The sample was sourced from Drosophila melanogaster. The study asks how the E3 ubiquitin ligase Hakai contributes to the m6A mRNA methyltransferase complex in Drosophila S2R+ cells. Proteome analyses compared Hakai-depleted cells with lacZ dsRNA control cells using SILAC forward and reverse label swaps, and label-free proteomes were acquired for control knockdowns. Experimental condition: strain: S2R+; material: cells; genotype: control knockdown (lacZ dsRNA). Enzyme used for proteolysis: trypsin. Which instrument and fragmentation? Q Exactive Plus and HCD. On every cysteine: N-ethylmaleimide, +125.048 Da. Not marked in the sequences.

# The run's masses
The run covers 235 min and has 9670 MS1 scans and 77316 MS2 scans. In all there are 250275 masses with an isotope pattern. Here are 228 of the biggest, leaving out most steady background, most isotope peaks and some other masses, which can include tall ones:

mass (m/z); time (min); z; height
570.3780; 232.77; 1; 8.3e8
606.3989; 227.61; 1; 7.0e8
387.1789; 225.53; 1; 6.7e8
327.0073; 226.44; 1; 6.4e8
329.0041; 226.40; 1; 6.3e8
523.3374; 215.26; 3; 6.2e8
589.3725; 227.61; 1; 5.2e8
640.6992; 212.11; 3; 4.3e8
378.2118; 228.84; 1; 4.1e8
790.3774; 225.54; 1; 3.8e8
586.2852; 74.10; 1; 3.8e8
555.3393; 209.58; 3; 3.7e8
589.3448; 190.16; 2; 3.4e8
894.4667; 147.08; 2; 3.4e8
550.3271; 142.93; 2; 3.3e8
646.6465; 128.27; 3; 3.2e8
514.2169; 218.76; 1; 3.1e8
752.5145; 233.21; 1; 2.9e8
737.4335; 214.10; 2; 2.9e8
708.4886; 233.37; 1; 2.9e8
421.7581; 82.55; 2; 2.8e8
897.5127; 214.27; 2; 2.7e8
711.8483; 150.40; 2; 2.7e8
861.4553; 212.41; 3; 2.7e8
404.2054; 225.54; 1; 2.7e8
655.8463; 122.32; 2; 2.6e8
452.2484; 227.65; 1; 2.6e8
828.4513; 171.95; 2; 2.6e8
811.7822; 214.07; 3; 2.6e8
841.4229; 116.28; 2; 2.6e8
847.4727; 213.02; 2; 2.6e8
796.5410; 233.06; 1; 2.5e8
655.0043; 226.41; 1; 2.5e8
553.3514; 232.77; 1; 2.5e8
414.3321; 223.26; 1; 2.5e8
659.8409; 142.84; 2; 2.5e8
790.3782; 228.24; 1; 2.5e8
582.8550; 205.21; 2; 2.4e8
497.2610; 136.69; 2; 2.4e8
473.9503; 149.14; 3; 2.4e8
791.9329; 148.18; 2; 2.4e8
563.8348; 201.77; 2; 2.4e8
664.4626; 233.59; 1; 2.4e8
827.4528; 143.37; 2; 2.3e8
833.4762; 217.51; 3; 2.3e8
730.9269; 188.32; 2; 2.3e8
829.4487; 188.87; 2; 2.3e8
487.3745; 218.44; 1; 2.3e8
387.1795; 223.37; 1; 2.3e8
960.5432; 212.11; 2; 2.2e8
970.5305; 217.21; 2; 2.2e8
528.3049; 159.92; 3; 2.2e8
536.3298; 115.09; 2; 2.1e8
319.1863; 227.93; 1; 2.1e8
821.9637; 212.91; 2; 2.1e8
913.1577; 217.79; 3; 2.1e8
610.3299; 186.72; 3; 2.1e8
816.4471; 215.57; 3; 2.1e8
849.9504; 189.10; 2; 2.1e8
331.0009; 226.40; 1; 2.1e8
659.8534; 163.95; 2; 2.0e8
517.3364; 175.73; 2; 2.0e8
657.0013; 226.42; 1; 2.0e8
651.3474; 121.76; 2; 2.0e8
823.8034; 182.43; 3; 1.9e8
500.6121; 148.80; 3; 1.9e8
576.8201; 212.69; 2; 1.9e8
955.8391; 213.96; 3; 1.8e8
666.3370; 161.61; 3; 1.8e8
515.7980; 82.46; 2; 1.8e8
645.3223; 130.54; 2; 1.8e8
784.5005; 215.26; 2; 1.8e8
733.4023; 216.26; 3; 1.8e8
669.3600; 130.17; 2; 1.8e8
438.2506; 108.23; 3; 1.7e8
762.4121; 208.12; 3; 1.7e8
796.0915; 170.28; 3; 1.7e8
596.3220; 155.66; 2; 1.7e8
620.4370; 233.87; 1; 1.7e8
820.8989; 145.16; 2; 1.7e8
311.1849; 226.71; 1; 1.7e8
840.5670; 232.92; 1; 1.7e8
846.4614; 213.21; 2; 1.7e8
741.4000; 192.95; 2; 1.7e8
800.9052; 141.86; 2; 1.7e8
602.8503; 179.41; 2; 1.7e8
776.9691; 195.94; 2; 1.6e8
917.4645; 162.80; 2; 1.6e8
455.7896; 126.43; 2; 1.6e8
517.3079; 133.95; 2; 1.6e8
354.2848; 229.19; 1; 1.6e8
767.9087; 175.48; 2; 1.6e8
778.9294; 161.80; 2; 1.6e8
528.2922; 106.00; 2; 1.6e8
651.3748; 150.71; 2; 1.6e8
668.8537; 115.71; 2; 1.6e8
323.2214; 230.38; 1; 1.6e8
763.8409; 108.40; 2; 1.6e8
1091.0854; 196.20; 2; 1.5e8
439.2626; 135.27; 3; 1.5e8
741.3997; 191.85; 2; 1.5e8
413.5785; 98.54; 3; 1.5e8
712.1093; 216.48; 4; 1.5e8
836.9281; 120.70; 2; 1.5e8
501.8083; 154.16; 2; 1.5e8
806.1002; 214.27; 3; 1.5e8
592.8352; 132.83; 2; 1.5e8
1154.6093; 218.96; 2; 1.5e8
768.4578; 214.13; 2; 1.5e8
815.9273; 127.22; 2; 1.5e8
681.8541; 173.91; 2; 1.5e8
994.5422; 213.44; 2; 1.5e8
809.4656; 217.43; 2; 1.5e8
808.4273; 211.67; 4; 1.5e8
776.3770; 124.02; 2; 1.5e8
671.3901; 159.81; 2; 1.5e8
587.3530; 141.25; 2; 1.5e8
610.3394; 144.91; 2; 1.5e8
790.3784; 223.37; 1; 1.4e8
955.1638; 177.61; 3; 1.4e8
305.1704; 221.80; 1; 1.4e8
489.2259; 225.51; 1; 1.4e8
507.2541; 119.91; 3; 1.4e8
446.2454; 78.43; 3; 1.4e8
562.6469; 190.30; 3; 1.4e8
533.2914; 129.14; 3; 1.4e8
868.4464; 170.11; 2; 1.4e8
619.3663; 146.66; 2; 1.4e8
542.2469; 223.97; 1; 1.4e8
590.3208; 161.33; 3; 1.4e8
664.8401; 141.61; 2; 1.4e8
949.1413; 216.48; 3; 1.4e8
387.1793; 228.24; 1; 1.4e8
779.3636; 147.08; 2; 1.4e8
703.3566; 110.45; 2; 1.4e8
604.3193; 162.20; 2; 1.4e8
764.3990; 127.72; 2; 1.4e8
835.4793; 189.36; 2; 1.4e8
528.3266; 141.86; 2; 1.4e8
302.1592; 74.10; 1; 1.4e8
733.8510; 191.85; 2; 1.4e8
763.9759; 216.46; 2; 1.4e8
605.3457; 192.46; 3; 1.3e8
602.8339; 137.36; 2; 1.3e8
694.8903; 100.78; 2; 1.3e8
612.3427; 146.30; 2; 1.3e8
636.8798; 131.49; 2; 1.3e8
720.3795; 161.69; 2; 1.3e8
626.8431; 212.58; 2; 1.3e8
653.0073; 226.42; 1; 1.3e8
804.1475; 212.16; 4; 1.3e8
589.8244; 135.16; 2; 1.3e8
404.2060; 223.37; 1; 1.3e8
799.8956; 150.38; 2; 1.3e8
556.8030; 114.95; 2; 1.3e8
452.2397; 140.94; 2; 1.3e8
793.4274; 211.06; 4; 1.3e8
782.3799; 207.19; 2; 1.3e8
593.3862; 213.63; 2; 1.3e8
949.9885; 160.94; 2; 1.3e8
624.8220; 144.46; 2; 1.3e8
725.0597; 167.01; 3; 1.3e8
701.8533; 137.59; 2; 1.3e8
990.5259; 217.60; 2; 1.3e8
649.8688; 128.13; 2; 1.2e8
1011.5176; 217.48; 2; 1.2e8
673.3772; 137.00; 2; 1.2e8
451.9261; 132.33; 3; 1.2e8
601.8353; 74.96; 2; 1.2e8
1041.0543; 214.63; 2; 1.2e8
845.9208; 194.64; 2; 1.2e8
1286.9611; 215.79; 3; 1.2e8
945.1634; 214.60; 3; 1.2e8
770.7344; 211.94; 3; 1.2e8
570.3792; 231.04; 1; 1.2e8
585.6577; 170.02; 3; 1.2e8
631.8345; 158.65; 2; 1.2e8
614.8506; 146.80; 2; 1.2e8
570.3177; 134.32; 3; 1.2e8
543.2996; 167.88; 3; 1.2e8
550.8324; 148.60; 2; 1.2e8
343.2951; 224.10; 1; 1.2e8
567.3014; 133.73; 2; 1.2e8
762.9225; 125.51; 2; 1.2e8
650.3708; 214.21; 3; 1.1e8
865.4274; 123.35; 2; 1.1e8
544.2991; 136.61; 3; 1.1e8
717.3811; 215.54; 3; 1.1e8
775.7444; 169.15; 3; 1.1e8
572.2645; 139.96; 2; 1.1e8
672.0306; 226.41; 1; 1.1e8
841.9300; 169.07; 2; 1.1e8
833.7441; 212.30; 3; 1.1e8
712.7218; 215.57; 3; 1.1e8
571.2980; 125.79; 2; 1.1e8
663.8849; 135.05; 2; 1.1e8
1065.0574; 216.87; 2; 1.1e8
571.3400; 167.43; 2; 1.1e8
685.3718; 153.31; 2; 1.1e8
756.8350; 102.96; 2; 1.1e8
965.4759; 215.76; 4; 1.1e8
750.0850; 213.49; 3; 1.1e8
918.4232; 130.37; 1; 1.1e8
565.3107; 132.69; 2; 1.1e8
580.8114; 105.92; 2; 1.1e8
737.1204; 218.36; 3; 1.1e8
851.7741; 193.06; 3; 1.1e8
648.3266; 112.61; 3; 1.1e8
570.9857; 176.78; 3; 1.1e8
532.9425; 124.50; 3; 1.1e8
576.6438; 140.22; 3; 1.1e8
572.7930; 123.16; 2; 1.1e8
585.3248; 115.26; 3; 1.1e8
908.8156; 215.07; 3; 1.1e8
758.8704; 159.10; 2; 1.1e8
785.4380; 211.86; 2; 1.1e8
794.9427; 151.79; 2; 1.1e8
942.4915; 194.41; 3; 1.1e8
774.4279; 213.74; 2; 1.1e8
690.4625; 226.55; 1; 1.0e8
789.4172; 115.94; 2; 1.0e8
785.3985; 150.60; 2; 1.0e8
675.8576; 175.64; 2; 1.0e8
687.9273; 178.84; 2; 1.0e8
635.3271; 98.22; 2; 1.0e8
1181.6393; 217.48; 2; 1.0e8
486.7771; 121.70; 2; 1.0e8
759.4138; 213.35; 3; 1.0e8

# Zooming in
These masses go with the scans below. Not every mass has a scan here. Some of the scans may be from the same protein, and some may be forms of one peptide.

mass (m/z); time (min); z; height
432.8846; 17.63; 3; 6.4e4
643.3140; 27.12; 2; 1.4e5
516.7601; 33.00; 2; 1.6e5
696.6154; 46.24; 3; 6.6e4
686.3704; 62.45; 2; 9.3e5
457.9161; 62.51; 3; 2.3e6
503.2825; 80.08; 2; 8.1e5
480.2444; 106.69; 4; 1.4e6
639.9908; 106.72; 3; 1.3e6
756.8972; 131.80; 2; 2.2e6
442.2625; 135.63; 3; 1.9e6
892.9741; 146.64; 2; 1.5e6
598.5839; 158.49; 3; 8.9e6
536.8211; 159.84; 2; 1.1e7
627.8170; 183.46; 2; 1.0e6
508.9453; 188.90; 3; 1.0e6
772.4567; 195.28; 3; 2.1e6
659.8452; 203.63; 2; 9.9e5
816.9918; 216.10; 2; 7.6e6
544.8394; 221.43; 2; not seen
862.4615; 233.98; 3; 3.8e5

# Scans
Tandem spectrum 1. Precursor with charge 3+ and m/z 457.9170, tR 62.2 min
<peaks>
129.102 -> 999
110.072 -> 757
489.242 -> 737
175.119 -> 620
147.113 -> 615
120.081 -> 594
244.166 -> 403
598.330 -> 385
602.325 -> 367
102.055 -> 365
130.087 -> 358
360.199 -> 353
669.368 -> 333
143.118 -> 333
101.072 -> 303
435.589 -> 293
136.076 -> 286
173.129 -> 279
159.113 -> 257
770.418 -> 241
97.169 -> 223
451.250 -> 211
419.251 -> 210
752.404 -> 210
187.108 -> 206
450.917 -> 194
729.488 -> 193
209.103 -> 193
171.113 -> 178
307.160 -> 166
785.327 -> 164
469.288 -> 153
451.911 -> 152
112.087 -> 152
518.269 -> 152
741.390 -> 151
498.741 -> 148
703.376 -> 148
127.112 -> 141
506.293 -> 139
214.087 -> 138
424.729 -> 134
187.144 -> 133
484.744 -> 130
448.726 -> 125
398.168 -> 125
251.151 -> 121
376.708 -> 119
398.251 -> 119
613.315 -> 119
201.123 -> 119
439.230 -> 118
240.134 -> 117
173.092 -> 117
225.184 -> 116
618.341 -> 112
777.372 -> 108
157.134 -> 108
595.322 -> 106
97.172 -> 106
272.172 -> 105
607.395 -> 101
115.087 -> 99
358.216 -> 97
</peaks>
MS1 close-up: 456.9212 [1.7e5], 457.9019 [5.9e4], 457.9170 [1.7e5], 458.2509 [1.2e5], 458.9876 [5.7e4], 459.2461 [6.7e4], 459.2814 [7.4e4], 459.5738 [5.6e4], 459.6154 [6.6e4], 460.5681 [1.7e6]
Matches:
1. RQLAEATLEANR (confidence 99%)
Source protein: Uncharacterized protein, isoform C (Dmel\CG31635, M9PCB8)
Marked peaks: y4 at 489.242, y1 at 175.119, b5 at 598.330, y5 at 602.325, E immonium at 102.055, y3 at 360.199, b6 at 669.368, Q immonium at 101.072, b7 at 770.418, b7-H2O at 752.404, b4 at 469.288, prec-H2O+++ at 451.911, R-NH3 immonium at 112.087, y6 at 703.376, b7-H2O++ at 376.708, b3 at 398.251

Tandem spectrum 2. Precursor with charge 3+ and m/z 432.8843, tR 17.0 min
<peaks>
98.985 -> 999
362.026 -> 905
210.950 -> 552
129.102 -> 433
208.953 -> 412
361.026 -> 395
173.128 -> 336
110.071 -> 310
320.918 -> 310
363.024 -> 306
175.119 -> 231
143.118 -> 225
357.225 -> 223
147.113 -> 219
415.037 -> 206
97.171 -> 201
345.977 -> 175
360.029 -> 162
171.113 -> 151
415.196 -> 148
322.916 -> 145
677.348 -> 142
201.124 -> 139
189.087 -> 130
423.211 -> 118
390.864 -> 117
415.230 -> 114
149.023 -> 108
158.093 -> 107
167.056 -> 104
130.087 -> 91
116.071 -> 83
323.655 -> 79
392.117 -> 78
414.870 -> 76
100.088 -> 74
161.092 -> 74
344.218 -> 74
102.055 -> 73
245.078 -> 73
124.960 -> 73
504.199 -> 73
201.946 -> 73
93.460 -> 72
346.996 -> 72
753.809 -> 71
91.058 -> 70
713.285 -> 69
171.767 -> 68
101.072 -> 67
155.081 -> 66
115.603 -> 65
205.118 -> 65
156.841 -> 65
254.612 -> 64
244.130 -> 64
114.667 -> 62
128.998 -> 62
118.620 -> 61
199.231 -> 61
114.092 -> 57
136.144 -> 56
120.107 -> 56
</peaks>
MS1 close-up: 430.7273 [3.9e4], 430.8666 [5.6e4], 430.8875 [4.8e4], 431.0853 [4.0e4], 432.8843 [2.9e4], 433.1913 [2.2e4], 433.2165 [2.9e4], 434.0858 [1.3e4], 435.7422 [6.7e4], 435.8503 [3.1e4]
Matches: no confident match

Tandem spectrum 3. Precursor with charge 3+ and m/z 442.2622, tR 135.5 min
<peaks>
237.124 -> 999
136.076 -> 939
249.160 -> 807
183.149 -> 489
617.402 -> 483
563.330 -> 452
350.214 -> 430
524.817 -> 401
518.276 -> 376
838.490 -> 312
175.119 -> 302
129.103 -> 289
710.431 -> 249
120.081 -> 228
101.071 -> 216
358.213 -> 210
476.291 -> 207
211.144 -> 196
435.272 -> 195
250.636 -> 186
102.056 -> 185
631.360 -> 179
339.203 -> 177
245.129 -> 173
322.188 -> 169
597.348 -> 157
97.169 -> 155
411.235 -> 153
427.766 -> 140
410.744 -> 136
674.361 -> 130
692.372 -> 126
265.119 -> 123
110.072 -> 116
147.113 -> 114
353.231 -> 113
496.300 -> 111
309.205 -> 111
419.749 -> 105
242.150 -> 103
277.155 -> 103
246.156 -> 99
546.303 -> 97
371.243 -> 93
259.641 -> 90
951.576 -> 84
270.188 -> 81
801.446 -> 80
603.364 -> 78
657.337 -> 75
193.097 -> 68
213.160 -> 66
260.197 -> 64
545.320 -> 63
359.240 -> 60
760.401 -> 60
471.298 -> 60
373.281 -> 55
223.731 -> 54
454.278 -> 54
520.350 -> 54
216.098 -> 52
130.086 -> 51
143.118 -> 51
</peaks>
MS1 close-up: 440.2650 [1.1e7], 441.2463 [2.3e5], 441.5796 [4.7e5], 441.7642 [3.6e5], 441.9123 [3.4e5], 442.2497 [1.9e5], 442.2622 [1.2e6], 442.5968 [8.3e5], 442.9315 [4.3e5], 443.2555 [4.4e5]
Matches:
1. YIPLQLTHLAR (confidence 99%)
Source protein: IP02644p (Syn1, Q9VNY2)
Marked peaks: Y immonium at 136.076, a2 at 249.160, y9+++ at 350.214, y9++ at 524.817, y7 at 838.490, y1 at 175.119, y6 at 710.431, Q immonium at 101.071, y8++ at 476.291, int. PLQ at 339.203, int. HLA at 322.188, y5 at 597.348, y7-NH3++ at 411.235, y7-H2O++ at 410.744, H immonium at 110.072, y4 at 496.300, y7++ at 419.749, b2 at 277.155, y2 at 246.156, y8 at 951.576, y3 at 359.240

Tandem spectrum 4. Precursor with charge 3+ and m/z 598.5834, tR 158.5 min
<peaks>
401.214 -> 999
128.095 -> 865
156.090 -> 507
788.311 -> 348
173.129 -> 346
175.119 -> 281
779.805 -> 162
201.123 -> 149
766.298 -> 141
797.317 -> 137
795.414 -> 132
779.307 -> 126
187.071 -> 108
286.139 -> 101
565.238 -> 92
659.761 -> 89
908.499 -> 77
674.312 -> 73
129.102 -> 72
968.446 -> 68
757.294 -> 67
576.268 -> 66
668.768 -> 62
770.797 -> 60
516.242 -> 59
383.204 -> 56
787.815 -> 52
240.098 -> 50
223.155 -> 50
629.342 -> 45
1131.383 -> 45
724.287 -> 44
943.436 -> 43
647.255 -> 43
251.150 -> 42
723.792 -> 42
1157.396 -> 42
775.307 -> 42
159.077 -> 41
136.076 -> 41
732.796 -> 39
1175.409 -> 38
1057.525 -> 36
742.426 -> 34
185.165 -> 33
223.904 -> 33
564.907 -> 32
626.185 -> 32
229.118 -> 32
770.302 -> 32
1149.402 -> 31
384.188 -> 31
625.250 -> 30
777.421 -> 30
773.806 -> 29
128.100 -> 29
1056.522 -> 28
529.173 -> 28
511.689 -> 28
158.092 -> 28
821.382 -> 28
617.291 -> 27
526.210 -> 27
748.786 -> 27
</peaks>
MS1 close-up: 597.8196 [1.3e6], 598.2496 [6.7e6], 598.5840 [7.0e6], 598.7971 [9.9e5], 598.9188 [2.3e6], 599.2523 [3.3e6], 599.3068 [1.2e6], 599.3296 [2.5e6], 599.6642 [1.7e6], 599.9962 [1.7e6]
Matches: unassigned

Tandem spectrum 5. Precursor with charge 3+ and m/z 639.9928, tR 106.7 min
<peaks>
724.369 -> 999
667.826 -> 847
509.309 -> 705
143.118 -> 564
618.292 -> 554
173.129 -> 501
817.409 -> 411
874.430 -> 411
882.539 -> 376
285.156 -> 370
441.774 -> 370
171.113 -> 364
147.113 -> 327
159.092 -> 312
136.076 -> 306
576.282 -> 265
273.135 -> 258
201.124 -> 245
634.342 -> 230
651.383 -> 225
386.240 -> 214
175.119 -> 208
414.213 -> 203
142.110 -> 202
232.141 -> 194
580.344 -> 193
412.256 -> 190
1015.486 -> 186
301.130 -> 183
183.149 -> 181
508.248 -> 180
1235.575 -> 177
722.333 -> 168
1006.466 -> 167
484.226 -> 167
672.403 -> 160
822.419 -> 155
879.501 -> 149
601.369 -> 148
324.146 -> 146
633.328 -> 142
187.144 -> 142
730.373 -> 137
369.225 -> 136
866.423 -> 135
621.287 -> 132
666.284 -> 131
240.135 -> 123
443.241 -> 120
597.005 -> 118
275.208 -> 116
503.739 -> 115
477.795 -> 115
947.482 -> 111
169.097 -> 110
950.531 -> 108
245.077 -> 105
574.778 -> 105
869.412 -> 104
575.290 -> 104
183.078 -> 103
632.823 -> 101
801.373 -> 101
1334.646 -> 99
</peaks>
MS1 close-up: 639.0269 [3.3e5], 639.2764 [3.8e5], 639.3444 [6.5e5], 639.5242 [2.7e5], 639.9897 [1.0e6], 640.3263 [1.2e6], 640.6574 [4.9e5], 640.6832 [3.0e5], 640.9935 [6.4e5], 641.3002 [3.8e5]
Matches:
1. AVNWLVSAAHNGHEDAVK (confidence 99%)
Source protein: Wolframin (wfs1, Q8IMZ9)
Marked peaks: y14++ at 724.369, y13++ at 667.826, a2 at 143.118, y12++ at 618.292, y15++ at 817.409, y16++ at 874.430, b3 at 285.156, b2 at 171.113, y1 at 147.113, W immonium at 159.092, int. NW-CO at 273.135, int. NWL at 414.213, int. NW at 301.130, y12 at 1235.575, y9 at 1006.466, y9++ at 503.739, int. ED at 245.077, y11++ at 574.778, y8 at 869.412, b15++ at 801.373, y13 at 1334.646

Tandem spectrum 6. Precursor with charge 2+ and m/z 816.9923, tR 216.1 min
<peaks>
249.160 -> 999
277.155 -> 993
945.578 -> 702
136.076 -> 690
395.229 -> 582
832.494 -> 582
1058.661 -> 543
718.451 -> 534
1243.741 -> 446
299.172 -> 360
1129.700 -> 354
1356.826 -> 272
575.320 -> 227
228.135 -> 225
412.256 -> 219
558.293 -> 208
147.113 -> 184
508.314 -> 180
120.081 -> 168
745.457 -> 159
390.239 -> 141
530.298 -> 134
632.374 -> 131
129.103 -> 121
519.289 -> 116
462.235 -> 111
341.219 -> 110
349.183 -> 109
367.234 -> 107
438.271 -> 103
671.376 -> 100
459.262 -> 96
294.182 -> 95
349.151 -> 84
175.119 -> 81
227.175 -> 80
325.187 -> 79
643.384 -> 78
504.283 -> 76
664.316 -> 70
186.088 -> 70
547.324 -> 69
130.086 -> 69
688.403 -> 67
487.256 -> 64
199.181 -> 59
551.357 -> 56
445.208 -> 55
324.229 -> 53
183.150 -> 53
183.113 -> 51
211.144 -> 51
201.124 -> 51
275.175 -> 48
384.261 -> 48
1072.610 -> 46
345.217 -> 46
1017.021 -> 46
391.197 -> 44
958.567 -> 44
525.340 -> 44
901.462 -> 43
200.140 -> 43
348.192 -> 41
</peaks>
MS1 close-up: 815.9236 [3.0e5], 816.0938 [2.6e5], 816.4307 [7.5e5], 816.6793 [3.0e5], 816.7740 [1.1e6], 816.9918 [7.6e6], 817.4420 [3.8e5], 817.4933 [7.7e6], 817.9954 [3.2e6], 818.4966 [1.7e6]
Matches:
1. YLLNALLNPLITFK (confidence 99%)
Source protein: Wolframin (wfs1, Q8IMZ9)
Marked peaks: a2 at 249.160, b2 at 277.155, y8 at 945.578, Y immonium at 136.076, y3 at 395.229, y7 at 832.494, y9 at 1058.661, y6 at 718.451, y11 at 1243.741, int. LNA at 299.172, y10 at 1129.700, y12 at 1356.826, b5 at 575.320, int. LN at 228.135, int. LLNA at 412.256, b5-NH3 at 558.293, y1 at 147.113, y4 at 508.314, F immonium at 120.081, b3 at 390.239, y1-H2O at 129.103, int. LLN at 341.219, int. LLNP at 438.271, b6-NH3 at 671.376, y2 at 294.182, int. LL at 227.175, int. LNP at 325.187, b4 at 504.283, int. NA at 186.088, a5 at 547.324, y1-NH3 at 130.086, b6 at 688.403, b4-NH3 at 487.256, int. LL-CO at 199.181, int. PLI at 324.229, int. PL-CO at 183.150, int. PL at 211.144, int. LN-CO at 200.140

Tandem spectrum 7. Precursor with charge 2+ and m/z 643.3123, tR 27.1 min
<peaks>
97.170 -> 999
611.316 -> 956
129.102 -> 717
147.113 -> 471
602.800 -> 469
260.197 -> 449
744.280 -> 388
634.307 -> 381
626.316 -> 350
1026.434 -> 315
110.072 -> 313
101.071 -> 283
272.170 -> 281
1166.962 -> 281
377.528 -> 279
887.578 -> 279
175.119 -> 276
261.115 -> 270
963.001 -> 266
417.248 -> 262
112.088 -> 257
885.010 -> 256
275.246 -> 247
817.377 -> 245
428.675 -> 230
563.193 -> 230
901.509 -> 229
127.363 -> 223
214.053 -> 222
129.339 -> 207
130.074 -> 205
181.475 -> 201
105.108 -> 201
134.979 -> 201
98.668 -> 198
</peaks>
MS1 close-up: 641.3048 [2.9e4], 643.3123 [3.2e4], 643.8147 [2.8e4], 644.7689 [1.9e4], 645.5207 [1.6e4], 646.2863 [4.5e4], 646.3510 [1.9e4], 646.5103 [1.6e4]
Matches: unassigned

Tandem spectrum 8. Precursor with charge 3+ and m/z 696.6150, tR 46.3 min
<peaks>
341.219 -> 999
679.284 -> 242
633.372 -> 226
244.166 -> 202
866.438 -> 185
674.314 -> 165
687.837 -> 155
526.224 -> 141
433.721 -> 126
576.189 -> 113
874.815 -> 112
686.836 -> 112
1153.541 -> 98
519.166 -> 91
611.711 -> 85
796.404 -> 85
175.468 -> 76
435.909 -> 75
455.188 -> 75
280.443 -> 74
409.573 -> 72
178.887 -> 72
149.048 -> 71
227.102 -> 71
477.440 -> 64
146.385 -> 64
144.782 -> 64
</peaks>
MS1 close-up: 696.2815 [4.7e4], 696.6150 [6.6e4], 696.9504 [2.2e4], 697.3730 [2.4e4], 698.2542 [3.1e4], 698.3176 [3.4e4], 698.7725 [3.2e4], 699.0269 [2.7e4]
Matches: not identified

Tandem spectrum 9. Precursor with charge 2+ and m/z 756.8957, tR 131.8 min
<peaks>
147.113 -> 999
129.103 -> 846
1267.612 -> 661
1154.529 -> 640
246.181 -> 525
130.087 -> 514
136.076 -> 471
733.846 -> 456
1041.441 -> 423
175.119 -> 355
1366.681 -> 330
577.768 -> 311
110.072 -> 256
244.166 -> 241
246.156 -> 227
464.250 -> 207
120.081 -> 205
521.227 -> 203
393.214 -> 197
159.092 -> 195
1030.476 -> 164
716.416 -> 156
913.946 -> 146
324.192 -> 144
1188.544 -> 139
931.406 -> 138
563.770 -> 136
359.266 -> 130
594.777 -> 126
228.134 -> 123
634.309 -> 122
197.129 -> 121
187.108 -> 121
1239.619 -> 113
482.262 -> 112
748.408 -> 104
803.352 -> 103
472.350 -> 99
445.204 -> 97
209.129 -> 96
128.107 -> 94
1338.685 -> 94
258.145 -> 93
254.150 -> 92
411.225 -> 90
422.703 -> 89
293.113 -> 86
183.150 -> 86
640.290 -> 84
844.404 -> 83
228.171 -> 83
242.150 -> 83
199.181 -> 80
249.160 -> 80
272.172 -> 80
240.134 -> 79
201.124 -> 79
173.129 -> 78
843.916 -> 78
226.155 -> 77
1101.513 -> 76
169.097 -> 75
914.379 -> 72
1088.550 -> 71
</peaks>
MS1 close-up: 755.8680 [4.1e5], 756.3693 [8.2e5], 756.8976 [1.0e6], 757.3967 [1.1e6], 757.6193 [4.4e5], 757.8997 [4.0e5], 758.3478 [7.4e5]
Matches:
1. WNRYEYELLVK (confidence 75%)
Source protein: Wolframin (wfs1, Q8IMZ9), if the peptide is right
Marked peaks: y1 at 147.113, y1-H2O at 129.103, b9 at 1267.612, b8 at 1154.529, y2 at 246.181, y1-NH3 at 130.087, Y immonium at 136.076, b7 at 1041.441, b10 at 1366.681, b8++ at 577.768, b7++ at 521.227, W immonium at 159.092, y3 at 359.266, b9++ at 634.309, a9 at 1239.619, y4 at 472.350, a10 at 1338.685, int. YE at 293.113, y2-H2O at 228.171

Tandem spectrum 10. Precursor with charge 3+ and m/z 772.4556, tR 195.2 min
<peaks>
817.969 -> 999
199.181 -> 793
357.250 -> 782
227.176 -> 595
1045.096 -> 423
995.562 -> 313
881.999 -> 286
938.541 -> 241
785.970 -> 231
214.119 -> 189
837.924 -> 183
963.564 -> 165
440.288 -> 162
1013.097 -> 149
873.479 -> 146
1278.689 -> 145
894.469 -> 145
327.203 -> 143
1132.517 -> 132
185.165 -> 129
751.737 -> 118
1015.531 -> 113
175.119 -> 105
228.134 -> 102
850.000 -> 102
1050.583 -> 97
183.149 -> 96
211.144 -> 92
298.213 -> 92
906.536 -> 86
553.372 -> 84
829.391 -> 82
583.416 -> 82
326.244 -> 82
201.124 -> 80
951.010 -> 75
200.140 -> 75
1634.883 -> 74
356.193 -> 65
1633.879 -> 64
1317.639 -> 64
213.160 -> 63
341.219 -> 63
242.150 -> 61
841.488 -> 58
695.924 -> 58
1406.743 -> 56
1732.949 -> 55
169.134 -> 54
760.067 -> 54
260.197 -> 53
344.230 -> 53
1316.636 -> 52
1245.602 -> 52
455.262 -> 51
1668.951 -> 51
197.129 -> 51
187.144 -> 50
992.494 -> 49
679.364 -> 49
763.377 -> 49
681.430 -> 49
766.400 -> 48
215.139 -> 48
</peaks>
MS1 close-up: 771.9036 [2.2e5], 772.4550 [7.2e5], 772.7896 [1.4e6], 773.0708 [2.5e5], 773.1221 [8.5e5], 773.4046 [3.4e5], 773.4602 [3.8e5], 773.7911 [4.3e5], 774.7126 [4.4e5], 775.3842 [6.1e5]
Matches:
1. LIVNLQPM(ox)PLRPAASDLIPIK (confidence 90%)
Source protein: DNA repair protein complementing XP-C cells homolog (Xpc, Q24595)
Marked peaks: y15++ at 817.969, a2 at 199.181, y3 at 357.250, b2 at 227.176, y19++ at 1045.096, y18++ at 995.562, y16++ at 881.999, y17++ at 938.541, y15-CH4SO++ at 785.970, int. VN at 214.119, y18-CH4SO++ at 963.564, b4 at 440.288, y19-CH4SO++ at 1013.097, y16-NH3++ at 873.479, int. IVN at 327.203, int. IV-CO at 185.165, int. NL at 228.134, y16-CH4SO++ at 850.000, int. PL-CO at 183.149, int. PL at 211.144, y17-CH4SO++ at 906.536, b5 at 553.372, y5 at 583.416, b3 at 326.244, int. NL-CO at 200.140, int. NLQ at 356.193, int. IV at 213.160, int. LQ at 242.150, y13++ at 695.924, b16 at 1732.949, y2 at 260.197, int. VNLQ at 455.262, b16-CH4SO at 1668.951, b6 at 681.430

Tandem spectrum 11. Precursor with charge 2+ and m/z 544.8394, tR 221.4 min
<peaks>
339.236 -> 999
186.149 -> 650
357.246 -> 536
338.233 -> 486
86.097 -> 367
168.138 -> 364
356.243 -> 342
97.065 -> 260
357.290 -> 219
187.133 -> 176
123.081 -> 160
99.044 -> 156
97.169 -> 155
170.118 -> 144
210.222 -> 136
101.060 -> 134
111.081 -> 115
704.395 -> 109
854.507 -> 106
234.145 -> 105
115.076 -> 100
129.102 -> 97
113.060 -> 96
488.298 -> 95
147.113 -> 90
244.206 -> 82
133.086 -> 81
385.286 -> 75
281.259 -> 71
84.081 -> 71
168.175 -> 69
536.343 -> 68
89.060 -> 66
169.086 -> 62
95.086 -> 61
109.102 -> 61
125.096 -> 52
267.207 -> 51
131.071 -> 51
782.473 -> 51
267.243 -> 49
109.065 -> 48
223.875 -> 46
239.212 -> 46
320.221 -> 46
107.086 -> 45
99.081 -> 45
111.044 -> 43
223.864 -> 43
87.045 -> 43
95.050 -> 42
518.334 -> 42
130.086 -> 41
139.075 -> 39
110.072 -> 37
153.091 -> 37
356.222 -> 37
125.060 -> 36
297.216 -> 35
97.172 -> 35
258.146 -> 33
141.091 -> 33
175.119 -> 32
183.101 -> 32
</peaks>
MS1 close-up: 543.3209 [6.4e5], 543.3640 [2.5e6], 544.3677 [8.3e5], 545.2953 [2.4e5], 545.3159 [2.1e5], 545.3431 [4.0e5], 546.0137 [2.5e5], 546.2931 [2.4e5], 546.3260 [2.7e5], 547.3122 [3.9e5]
Matches: no reliable match

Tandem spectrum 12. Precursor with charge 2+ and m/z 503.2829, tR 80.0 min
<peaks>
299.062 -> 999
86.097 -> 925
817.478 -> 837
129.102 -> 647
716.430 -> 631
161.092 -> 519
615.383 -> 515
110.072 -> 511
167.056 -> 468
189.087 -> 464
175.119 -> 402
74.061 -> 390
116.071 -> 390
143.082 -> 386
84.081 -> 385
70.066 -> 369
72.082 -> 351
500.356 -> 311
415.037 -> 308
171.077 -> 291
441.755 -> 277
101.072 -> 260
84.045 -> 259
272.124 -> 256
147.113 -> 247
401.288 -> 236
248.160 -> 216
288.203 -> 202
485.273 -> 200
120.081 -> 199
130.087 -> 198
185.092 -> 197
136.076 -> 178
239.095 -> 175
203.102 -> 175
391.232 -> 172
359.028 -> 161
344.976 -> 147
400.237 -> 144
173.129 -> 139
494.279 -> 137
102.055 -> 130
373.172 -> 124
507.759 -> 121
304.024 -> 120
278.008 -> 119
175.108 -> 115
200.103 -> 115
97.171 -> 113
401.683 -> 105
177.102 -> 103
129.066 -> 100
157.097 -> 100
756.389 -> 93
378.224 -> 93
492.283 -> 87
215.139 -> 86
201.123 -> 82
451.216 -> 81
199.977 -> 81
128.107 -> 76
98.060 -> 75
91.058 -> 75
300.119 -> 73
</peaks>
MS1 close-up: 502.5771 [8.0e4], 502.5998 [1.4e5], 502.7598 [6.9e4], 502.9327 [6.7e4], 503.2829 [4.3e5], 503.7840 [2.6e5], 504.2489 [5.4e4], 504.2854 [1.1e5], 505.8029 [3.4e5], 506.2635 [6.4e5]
Matches:
1. STTTDVILR (confidence 99%)
Source protein: Wolframin (wfs1, Q8IMZ9)
Marked peaks: L/I immonium at 86.097, y7 at 817.478, y6 at 716.430, a2 at 161.092, y5 at 615.383, b2 at 189.087, y1 at 175.119, T immonium at 74.061, V immonium at 72.082, y4 at 500.356, b2-H2O at 171.077, b3-H2O at 272.124, y3 at 401.288, y2 at 288.203, y7-H2O++ at 400.237, prec-H2O++ at 494.279, b4-H2O at 373.172

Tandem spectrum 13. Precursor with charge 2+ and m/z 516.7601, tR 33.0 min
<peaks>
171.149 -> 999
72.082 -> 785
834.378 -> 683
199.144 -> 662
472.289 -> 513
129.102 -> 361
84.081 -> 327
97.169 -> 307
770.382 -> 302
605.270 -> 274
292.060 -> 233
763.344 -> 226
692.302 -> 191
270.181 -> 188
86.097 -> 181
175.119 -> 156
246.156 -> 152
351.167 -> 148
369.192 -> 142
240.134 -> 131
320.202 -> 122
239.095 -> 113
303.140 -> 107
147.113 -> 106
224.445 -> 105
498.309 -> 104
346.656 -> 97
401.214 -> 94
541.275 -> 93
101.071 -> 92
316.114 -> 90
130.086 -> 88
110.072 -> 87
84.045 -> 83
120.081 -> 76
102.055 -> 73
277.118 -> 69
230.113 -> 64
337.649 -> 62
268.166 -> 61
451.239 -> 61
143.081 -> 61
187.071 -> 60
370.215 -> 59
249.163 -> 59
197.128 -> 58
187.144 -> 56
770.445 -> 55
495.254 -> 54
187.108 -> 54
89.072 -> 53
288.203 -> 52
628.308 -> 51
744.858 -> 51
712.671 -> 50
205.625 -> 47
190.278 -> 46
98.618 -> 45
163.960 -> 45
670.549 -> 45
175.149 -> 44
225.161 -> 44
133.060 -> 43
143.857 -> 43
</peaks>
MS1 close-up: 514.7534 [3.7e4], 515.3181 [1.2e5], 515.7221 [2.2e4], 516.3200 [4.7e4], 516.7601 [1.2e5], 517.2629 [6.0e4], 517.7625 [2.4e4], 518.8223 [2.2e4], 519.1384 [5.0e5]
Matches:
1. VVAASPM(ox)DAR (confidence 99%)
Source protein: Wolframin (wfs1, Q8IMZ9)
Marked peaks: a2 at 171.149, V immonium at 72.082, y8 at 834.378, b2 at 199.144, y8-CH4SO at 770.382, y5 at 605.270, y7 at 763.344, y6 at 692.302, b3 at 270.181, y1 at 175.119, y2 at 246.156, y5++ at 303.140, y6++ at 346.656, y5-CH4SO at 541.275, int. AAS at 230.113, y6-H2O++ at 337.649, int. AA at 143.081, int. DA at 187.071, y6-CH4SO at 628.308

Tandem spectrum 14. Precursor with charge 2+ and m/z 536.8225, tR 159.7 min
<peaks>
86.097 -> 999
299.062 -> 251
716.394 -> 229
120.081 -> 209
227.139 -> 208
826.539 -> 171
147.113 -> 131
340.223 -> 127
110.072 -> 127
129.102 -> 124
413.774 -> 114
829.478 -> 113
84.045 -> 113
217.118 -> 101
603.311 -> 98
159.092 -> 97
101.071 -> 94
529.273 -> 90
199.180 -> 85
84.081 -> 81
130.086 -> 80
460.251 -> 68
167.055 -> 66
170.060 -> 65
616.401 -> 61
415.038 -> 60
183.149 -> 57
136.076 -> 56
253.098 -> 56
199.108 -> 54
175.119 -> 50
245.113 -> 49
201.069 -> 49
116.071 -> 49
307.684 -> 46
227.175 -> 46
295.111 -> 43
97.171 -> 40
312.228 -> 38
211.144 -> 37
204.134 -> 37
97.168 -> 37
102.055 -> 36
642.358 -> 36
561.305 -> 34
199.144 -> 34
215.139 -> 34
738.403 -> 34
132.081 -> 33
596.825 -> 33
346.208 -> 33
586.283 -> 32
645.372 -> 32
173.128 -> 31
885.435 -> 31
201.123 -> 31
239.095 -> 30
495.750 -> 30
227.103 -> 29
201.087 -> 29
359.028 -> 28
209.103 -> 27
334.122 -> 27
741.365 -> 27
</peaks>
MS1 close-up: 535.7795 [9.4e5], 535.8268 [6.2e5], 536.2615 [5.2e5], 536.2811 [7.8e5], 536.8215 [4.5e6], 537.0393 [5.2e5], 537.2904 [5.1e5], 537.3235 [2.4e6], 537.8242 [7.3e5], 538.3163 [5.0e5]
Matches: no confident match

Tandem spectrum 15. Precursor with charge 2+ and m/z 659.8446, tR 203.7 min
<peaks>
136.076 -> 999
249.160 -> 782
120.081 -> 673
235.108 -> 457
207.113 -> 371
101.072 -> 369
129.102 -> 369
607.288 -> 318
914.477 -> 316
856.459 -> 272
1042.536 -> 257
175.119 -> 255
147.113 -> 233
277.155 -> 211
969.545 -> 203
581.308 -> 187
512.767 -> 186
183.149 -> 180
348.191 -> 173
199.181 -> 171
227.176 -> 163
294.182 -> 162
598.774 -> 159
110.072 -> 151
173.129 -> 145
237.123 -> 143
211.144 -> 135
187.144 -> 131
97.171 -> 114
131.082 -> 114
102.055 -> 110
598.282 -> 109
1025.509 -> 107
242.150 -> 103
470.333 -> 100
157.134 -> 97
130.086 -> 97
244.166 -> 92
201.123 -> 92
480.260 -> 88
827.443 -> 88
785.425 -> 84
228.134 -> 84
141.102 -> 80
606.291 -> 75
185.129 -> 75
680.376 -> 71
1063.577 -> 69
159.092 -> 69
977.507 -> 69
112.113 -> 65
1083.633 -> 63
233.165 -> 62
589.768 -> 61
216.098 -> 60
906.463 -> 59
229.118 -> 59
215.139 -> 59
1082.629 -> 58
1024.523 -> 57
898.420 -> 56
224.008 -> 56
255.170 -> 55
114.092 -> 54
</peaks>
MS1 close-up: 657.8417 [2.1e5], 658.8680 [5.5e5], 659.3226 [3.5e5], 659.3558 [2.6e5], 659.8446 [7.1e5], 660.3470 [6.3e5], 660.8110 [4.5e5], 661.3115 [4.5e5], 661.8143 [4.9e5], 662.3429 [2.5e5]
Matches:
1. YLQSFVTWFK (confidence 99%)
Source protein: DNA repair protein complementing XP-C cells homolog (Xpc, Q24595)
Marked peaks: Y immonium at 136.076, a2 at 249.160, F immonium at 120.081, Q immonium at 101.072, y1-H2O at 129.102, y7 at 914.477, y8 at 1042.536, y1 at 147.113, b2 at 277.155, y4 at 581.308, y8-H2O++ at 512.767, y2 at 294.182, int. VT-CO at 173.129, b8 at 1025.509, int. LQ at 242.150, y1-NH3 at 130.086, int. VT at 201.123, y3 at 480.260, y6 at 827.443, y5 at 680.376, W immonium at 159.092, int. QS at 216.098, y8-H2O at 1024.523
Probable second peptide in the scan: SFIIACSPLLK, 2+, precursor 658.87. Ions: b2 at 235.108, b3 at 348.191, y4 at 470.333, y6 at 785.425, y7 at 856.459, y8 at 969.545, y9 at 1082.629

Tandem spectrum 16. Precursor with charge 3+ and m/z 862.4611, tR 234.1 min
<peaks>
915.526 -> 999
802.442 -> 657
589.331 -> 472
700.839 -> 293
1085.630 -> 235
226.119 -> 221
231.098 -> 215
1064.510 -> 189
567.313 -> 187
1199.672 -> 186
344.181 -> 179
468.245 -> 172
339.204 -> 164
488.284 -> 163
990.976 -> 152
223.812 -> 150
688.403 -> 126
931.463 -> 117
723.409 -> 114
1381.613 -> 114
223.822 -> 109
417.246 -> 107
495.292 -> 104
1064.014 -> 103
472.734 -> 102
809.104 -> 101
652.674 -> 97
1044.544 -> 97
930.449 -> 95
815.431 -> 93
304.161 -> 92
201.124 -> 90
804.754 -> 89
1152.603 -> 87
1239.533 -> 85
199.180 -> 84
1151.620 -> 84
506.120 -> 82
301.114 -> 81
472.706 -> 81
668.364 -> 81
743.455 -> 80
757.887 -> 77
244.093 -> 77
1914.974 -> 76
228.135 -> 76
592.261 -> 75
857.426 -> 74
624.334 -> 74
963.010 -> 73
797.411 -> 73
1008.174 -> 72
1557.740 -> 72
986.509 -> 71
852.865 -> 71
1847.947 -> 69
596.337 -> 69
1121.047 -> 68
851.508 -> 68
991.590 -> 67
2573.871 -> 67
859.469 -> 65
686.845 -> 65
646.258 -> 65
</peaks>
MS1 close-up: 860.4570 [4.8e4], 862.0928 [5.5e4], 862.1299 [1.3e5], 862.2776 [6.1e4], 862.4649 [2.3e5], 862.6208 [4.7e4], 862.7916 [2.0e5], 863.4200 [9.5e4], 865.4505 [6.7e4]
Matches: no peptide assigned

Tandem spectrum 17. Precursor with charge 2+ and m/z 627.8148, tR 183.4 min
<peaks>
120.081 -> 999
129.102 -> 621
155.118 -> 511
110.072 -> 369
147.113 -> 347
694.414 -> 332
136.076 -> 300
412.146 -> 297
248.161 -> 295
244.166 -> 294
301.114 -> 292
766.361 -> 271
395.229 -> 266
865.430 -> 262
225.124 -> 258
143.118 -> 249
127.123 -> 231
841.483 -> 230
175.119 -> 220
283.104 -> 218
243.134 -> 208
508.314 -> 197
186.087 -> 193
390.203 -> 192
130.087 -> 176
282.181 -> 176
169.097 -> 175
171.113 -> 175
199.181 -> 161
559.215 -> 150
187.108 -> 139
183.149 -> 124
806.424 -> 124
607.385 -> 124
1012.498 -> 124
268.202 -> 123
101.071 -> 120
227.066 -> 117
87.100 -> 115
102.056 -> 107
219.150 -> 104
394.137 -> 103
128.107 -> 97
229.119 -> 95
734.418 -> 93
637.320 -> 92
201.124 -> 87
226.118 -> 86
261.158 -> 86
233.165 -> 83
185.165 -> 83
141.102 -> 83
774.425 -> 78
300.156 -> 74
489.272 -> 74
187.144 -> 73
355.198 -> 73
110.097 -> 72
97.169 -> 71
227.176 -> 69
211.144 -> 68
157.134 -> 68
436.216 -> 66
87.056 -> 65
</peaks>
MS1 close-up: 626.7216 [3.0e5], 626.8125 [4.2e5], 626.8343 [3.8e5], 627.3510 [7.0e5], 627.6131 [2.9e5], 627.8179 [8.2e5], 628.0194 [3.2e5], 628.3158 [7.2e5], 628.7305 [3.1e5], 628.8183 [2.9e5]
Matches:
1. (ac)-SLFVEYTEPK (confidence 99%)
Source protein: Heparan-alpha-glucosaminide N-acetyltransferase, isoform A (Hgsnat, Q9W4F7)
Marked peaks: F immonium at 120.081, y1-H2O at 129.102, y1 at 147.113, Y immonium at 136.076, y2 at 244.166, y6 at 766.361, y7 at 865.430, b2-H2O at 225.124, b2 at 243.134, b3 at 390.203, y1-NH3 at 130.087, y8 at 1012.498, a1 at 102.056, y5 at 637.320, b4 at 489.272, y3-H2O at 355.198

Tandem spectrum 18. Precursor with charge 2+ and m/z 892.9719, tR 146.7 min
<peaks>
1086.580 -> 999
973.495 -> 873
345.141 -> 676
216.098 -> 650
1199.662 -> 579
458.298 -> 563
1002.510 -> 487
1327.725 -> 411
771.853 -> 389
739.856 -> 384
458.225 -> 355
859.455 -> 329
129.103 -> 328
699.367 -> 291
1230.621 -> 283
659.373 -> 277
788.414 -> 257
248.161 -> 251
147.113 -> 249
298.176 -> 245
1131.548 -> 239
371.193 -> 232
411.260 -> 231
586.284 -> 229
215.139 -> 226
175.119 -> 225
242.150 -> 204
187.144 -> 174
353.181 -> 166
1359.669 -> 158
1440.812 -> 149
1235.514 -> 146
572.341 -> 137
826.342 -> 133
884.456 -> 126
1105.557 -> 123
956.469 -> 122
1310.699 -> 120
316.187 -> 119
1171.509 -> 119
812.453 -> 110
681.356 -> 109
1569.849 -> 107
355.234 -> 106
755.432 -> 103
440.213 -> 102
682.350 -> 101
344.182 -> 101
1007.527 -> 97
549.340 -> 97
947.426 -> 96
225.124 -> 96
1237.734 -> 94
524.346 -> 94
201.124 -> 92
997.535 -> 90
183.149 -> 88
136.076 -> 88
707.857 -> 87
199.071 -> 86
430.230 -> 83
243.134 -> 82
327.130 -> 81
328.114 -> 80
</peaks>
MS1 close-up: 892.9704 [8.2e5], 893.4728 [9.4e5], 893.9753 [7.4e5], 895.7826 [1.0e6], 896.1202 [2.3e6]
Matches:
1. SQELQLLNAESNPITK (confidence 99%)
Source protein: Uncharacterized protein, isoform C (Dmel\CG31635, M9PCB8)
Marked peaks: y10 at 1086.580, y9 at 973.495, b3 at 345.141, b2 at 216.098, y11 at 1199.662, y4 at 458.298, y12 at 1327.725, b4 at 458.225, y8 at 859.455, y1-H2O at 129.103, b6 at 699.367, y6 at 659.373, y7 at 788.414, y2 at 248.161, y1 at 147.113, int. QEL at 371.193, b5 at 586.284, int. IT at 215.139, int. LQ at 242.150, int. IT-CO at 187.144, int. QEL-H2O at 353.181, y13 at 1440.812, y5 at 572.341, prec-NH3++ at 884.456, y9-NH3 at 956.469, y12-NH3 at 1310.699, b7 at 812.453, b6-H2O at 681.356, y14 at 1569.849, int. LQL at 355.234, b4-H2O at 440.213, int. EL-H2O at 225.124, b9 at 997.535, b2-NH3 at 199.071, y8++ at 430.230, int. EL at 243.134, b3-H2O at 327.130, b3-NH3 at 328.114

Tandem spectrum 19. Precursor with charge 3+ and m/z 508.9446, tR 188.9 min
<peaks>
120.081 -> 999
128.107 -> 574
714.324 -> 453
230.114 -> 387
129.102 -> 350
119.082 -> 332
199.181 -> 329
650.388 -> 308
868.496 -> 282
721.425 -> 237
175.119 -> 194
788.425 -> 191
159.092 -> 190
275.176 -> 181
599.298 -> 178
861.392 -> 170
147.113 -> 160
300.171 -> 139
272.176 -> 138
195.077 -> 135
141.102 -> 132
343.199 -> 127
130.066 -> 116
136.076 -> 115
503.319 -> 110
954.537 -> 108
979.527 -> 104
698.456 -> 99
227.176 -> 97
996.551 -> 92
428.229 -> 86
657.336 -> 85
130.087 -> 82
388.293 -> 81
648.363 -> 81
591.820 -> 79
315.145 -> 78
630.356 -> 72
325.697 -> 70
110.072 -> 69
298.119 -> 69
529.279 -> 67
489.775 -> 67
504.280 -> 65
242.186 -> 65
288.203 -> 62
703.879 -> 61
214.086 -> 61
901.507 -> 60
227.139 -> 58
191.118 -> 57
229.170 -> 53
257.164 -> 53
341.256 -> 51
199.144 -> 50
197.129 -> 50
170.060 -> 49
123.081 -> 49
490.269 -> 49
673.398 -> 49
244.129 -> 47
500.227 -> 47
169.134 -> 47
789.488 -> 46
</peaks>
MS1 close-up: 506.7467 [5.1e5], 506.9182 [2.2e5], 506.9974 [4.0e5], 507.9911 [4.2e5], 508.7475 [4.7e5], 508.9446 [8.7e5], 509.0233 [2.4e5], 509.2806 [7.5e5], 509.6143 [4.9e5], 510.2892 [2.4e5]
Matches:
1. TQLWQFAFDKLK (confidence 99%)
Source protein: IP02644p (Syn1, Q9VNY2)
Marked peaks: F immonium at 120.081, b2 at 230.114, y1-H2O at 129.102, y5 at 650.388, y7 at 868.496, y6 at 721.425, W immonium at 159.092, y1 at 147.113, int. LW at 300.171, int. LW-CO at 272.176, b3 at 343.199, y4 at 503.319, y8-NH3 at 979.527, y8 at 996.551, int. QLW at 428.229, b5 at 657.336, y1-NH3 at 130.087, y3 at 388.293, y10++ at 648.363, y9++ at 591.820, int. WQ at 315.145, y5++ at 325.697, b4 at 529.279, y8-H2O++ at 489.775, int. FDKL at 504.280, y2-H2O at 242.186, y11-NH3++ at 703.879, y8-NH3++ at 490.269, int. DK at 244.129

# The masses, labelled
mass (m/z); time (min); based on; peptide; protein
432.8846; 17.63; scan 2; not assigned; -
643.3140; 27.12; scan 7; not assigned; -
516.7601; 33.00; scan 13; VVAASPM(ox)DAR; wfs1
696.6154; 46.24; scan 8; not assigned; -
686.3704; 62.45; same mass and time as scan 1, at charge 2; RQLAEATLEANR; Uncharacterized protein, isoform C (M9PCB8)
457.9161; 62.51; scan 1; RQLAEATLEANR; Uncharacterized protein, isoform C (M9PCB8)
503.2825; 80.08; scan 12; STTTDVILR; wfs1
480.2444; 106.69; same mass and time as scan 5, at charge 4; AVNWLVSAAHNGHEDAVK; wfs1
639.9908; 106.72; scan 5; AVNWLVSAAHNGHEDAVK; wfs1
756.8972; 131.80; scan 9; WNRYEYELLVK (uncertain); wfs1, if the peptide is right
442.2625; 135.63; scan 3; YIPLQLTHLAR; Syn1
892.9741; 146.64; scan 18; SQELQLLNAESNPITK; Uncharacterized protein, isoform C (M9PCB8)
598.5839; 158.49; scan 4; not assigned; -
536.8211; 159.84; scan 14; not assigned; -
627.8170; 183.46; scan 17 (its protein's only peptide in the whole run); (ac)-SLFVEYTEPK; Hgsnat (rests on one peptide)
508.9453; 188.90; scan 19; TQLWQFAFDKLK; Syn1
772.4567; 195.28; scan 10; LIVNLQPM(ox)PLRPAASDLIPIK; Xpc
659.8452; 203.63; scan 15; YLQSFVTWFK; Xpc
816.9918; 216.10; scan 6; YLLNALLNPLITFK; wfs1
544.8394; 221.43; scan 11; not assigned; -
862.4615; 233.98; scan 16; not assigned; -

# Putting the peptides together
- Scans 1 and 18: 2 peptides of Uncharacterized protein, isoform C (Dmel\CG31635, M9PCB8). These scans cover residues 357-372 and 988-999 of its 1805 residues.
- Scans 3 and 19: 2 peptides of IP02644p (Syn1, Q9VNY2). These scans cover residues 295-305 and 569-580 of its 627 residues.
- Scans 5, 6, 12 and 13: 4 peptides of Wolframin (wfs1, Q8IMZ9). These scans cover residues 68-85, 754-762, 821-830 and 840-853 of its 853 residues. Scan 9 may belong here too.
- Scans 10 and 15: 2 peptides of DNA repair protein complementing XP-C cells homolog (Xpc, Q24595). These scans cover residues 432-441 and 499-519 of its 1293 residues.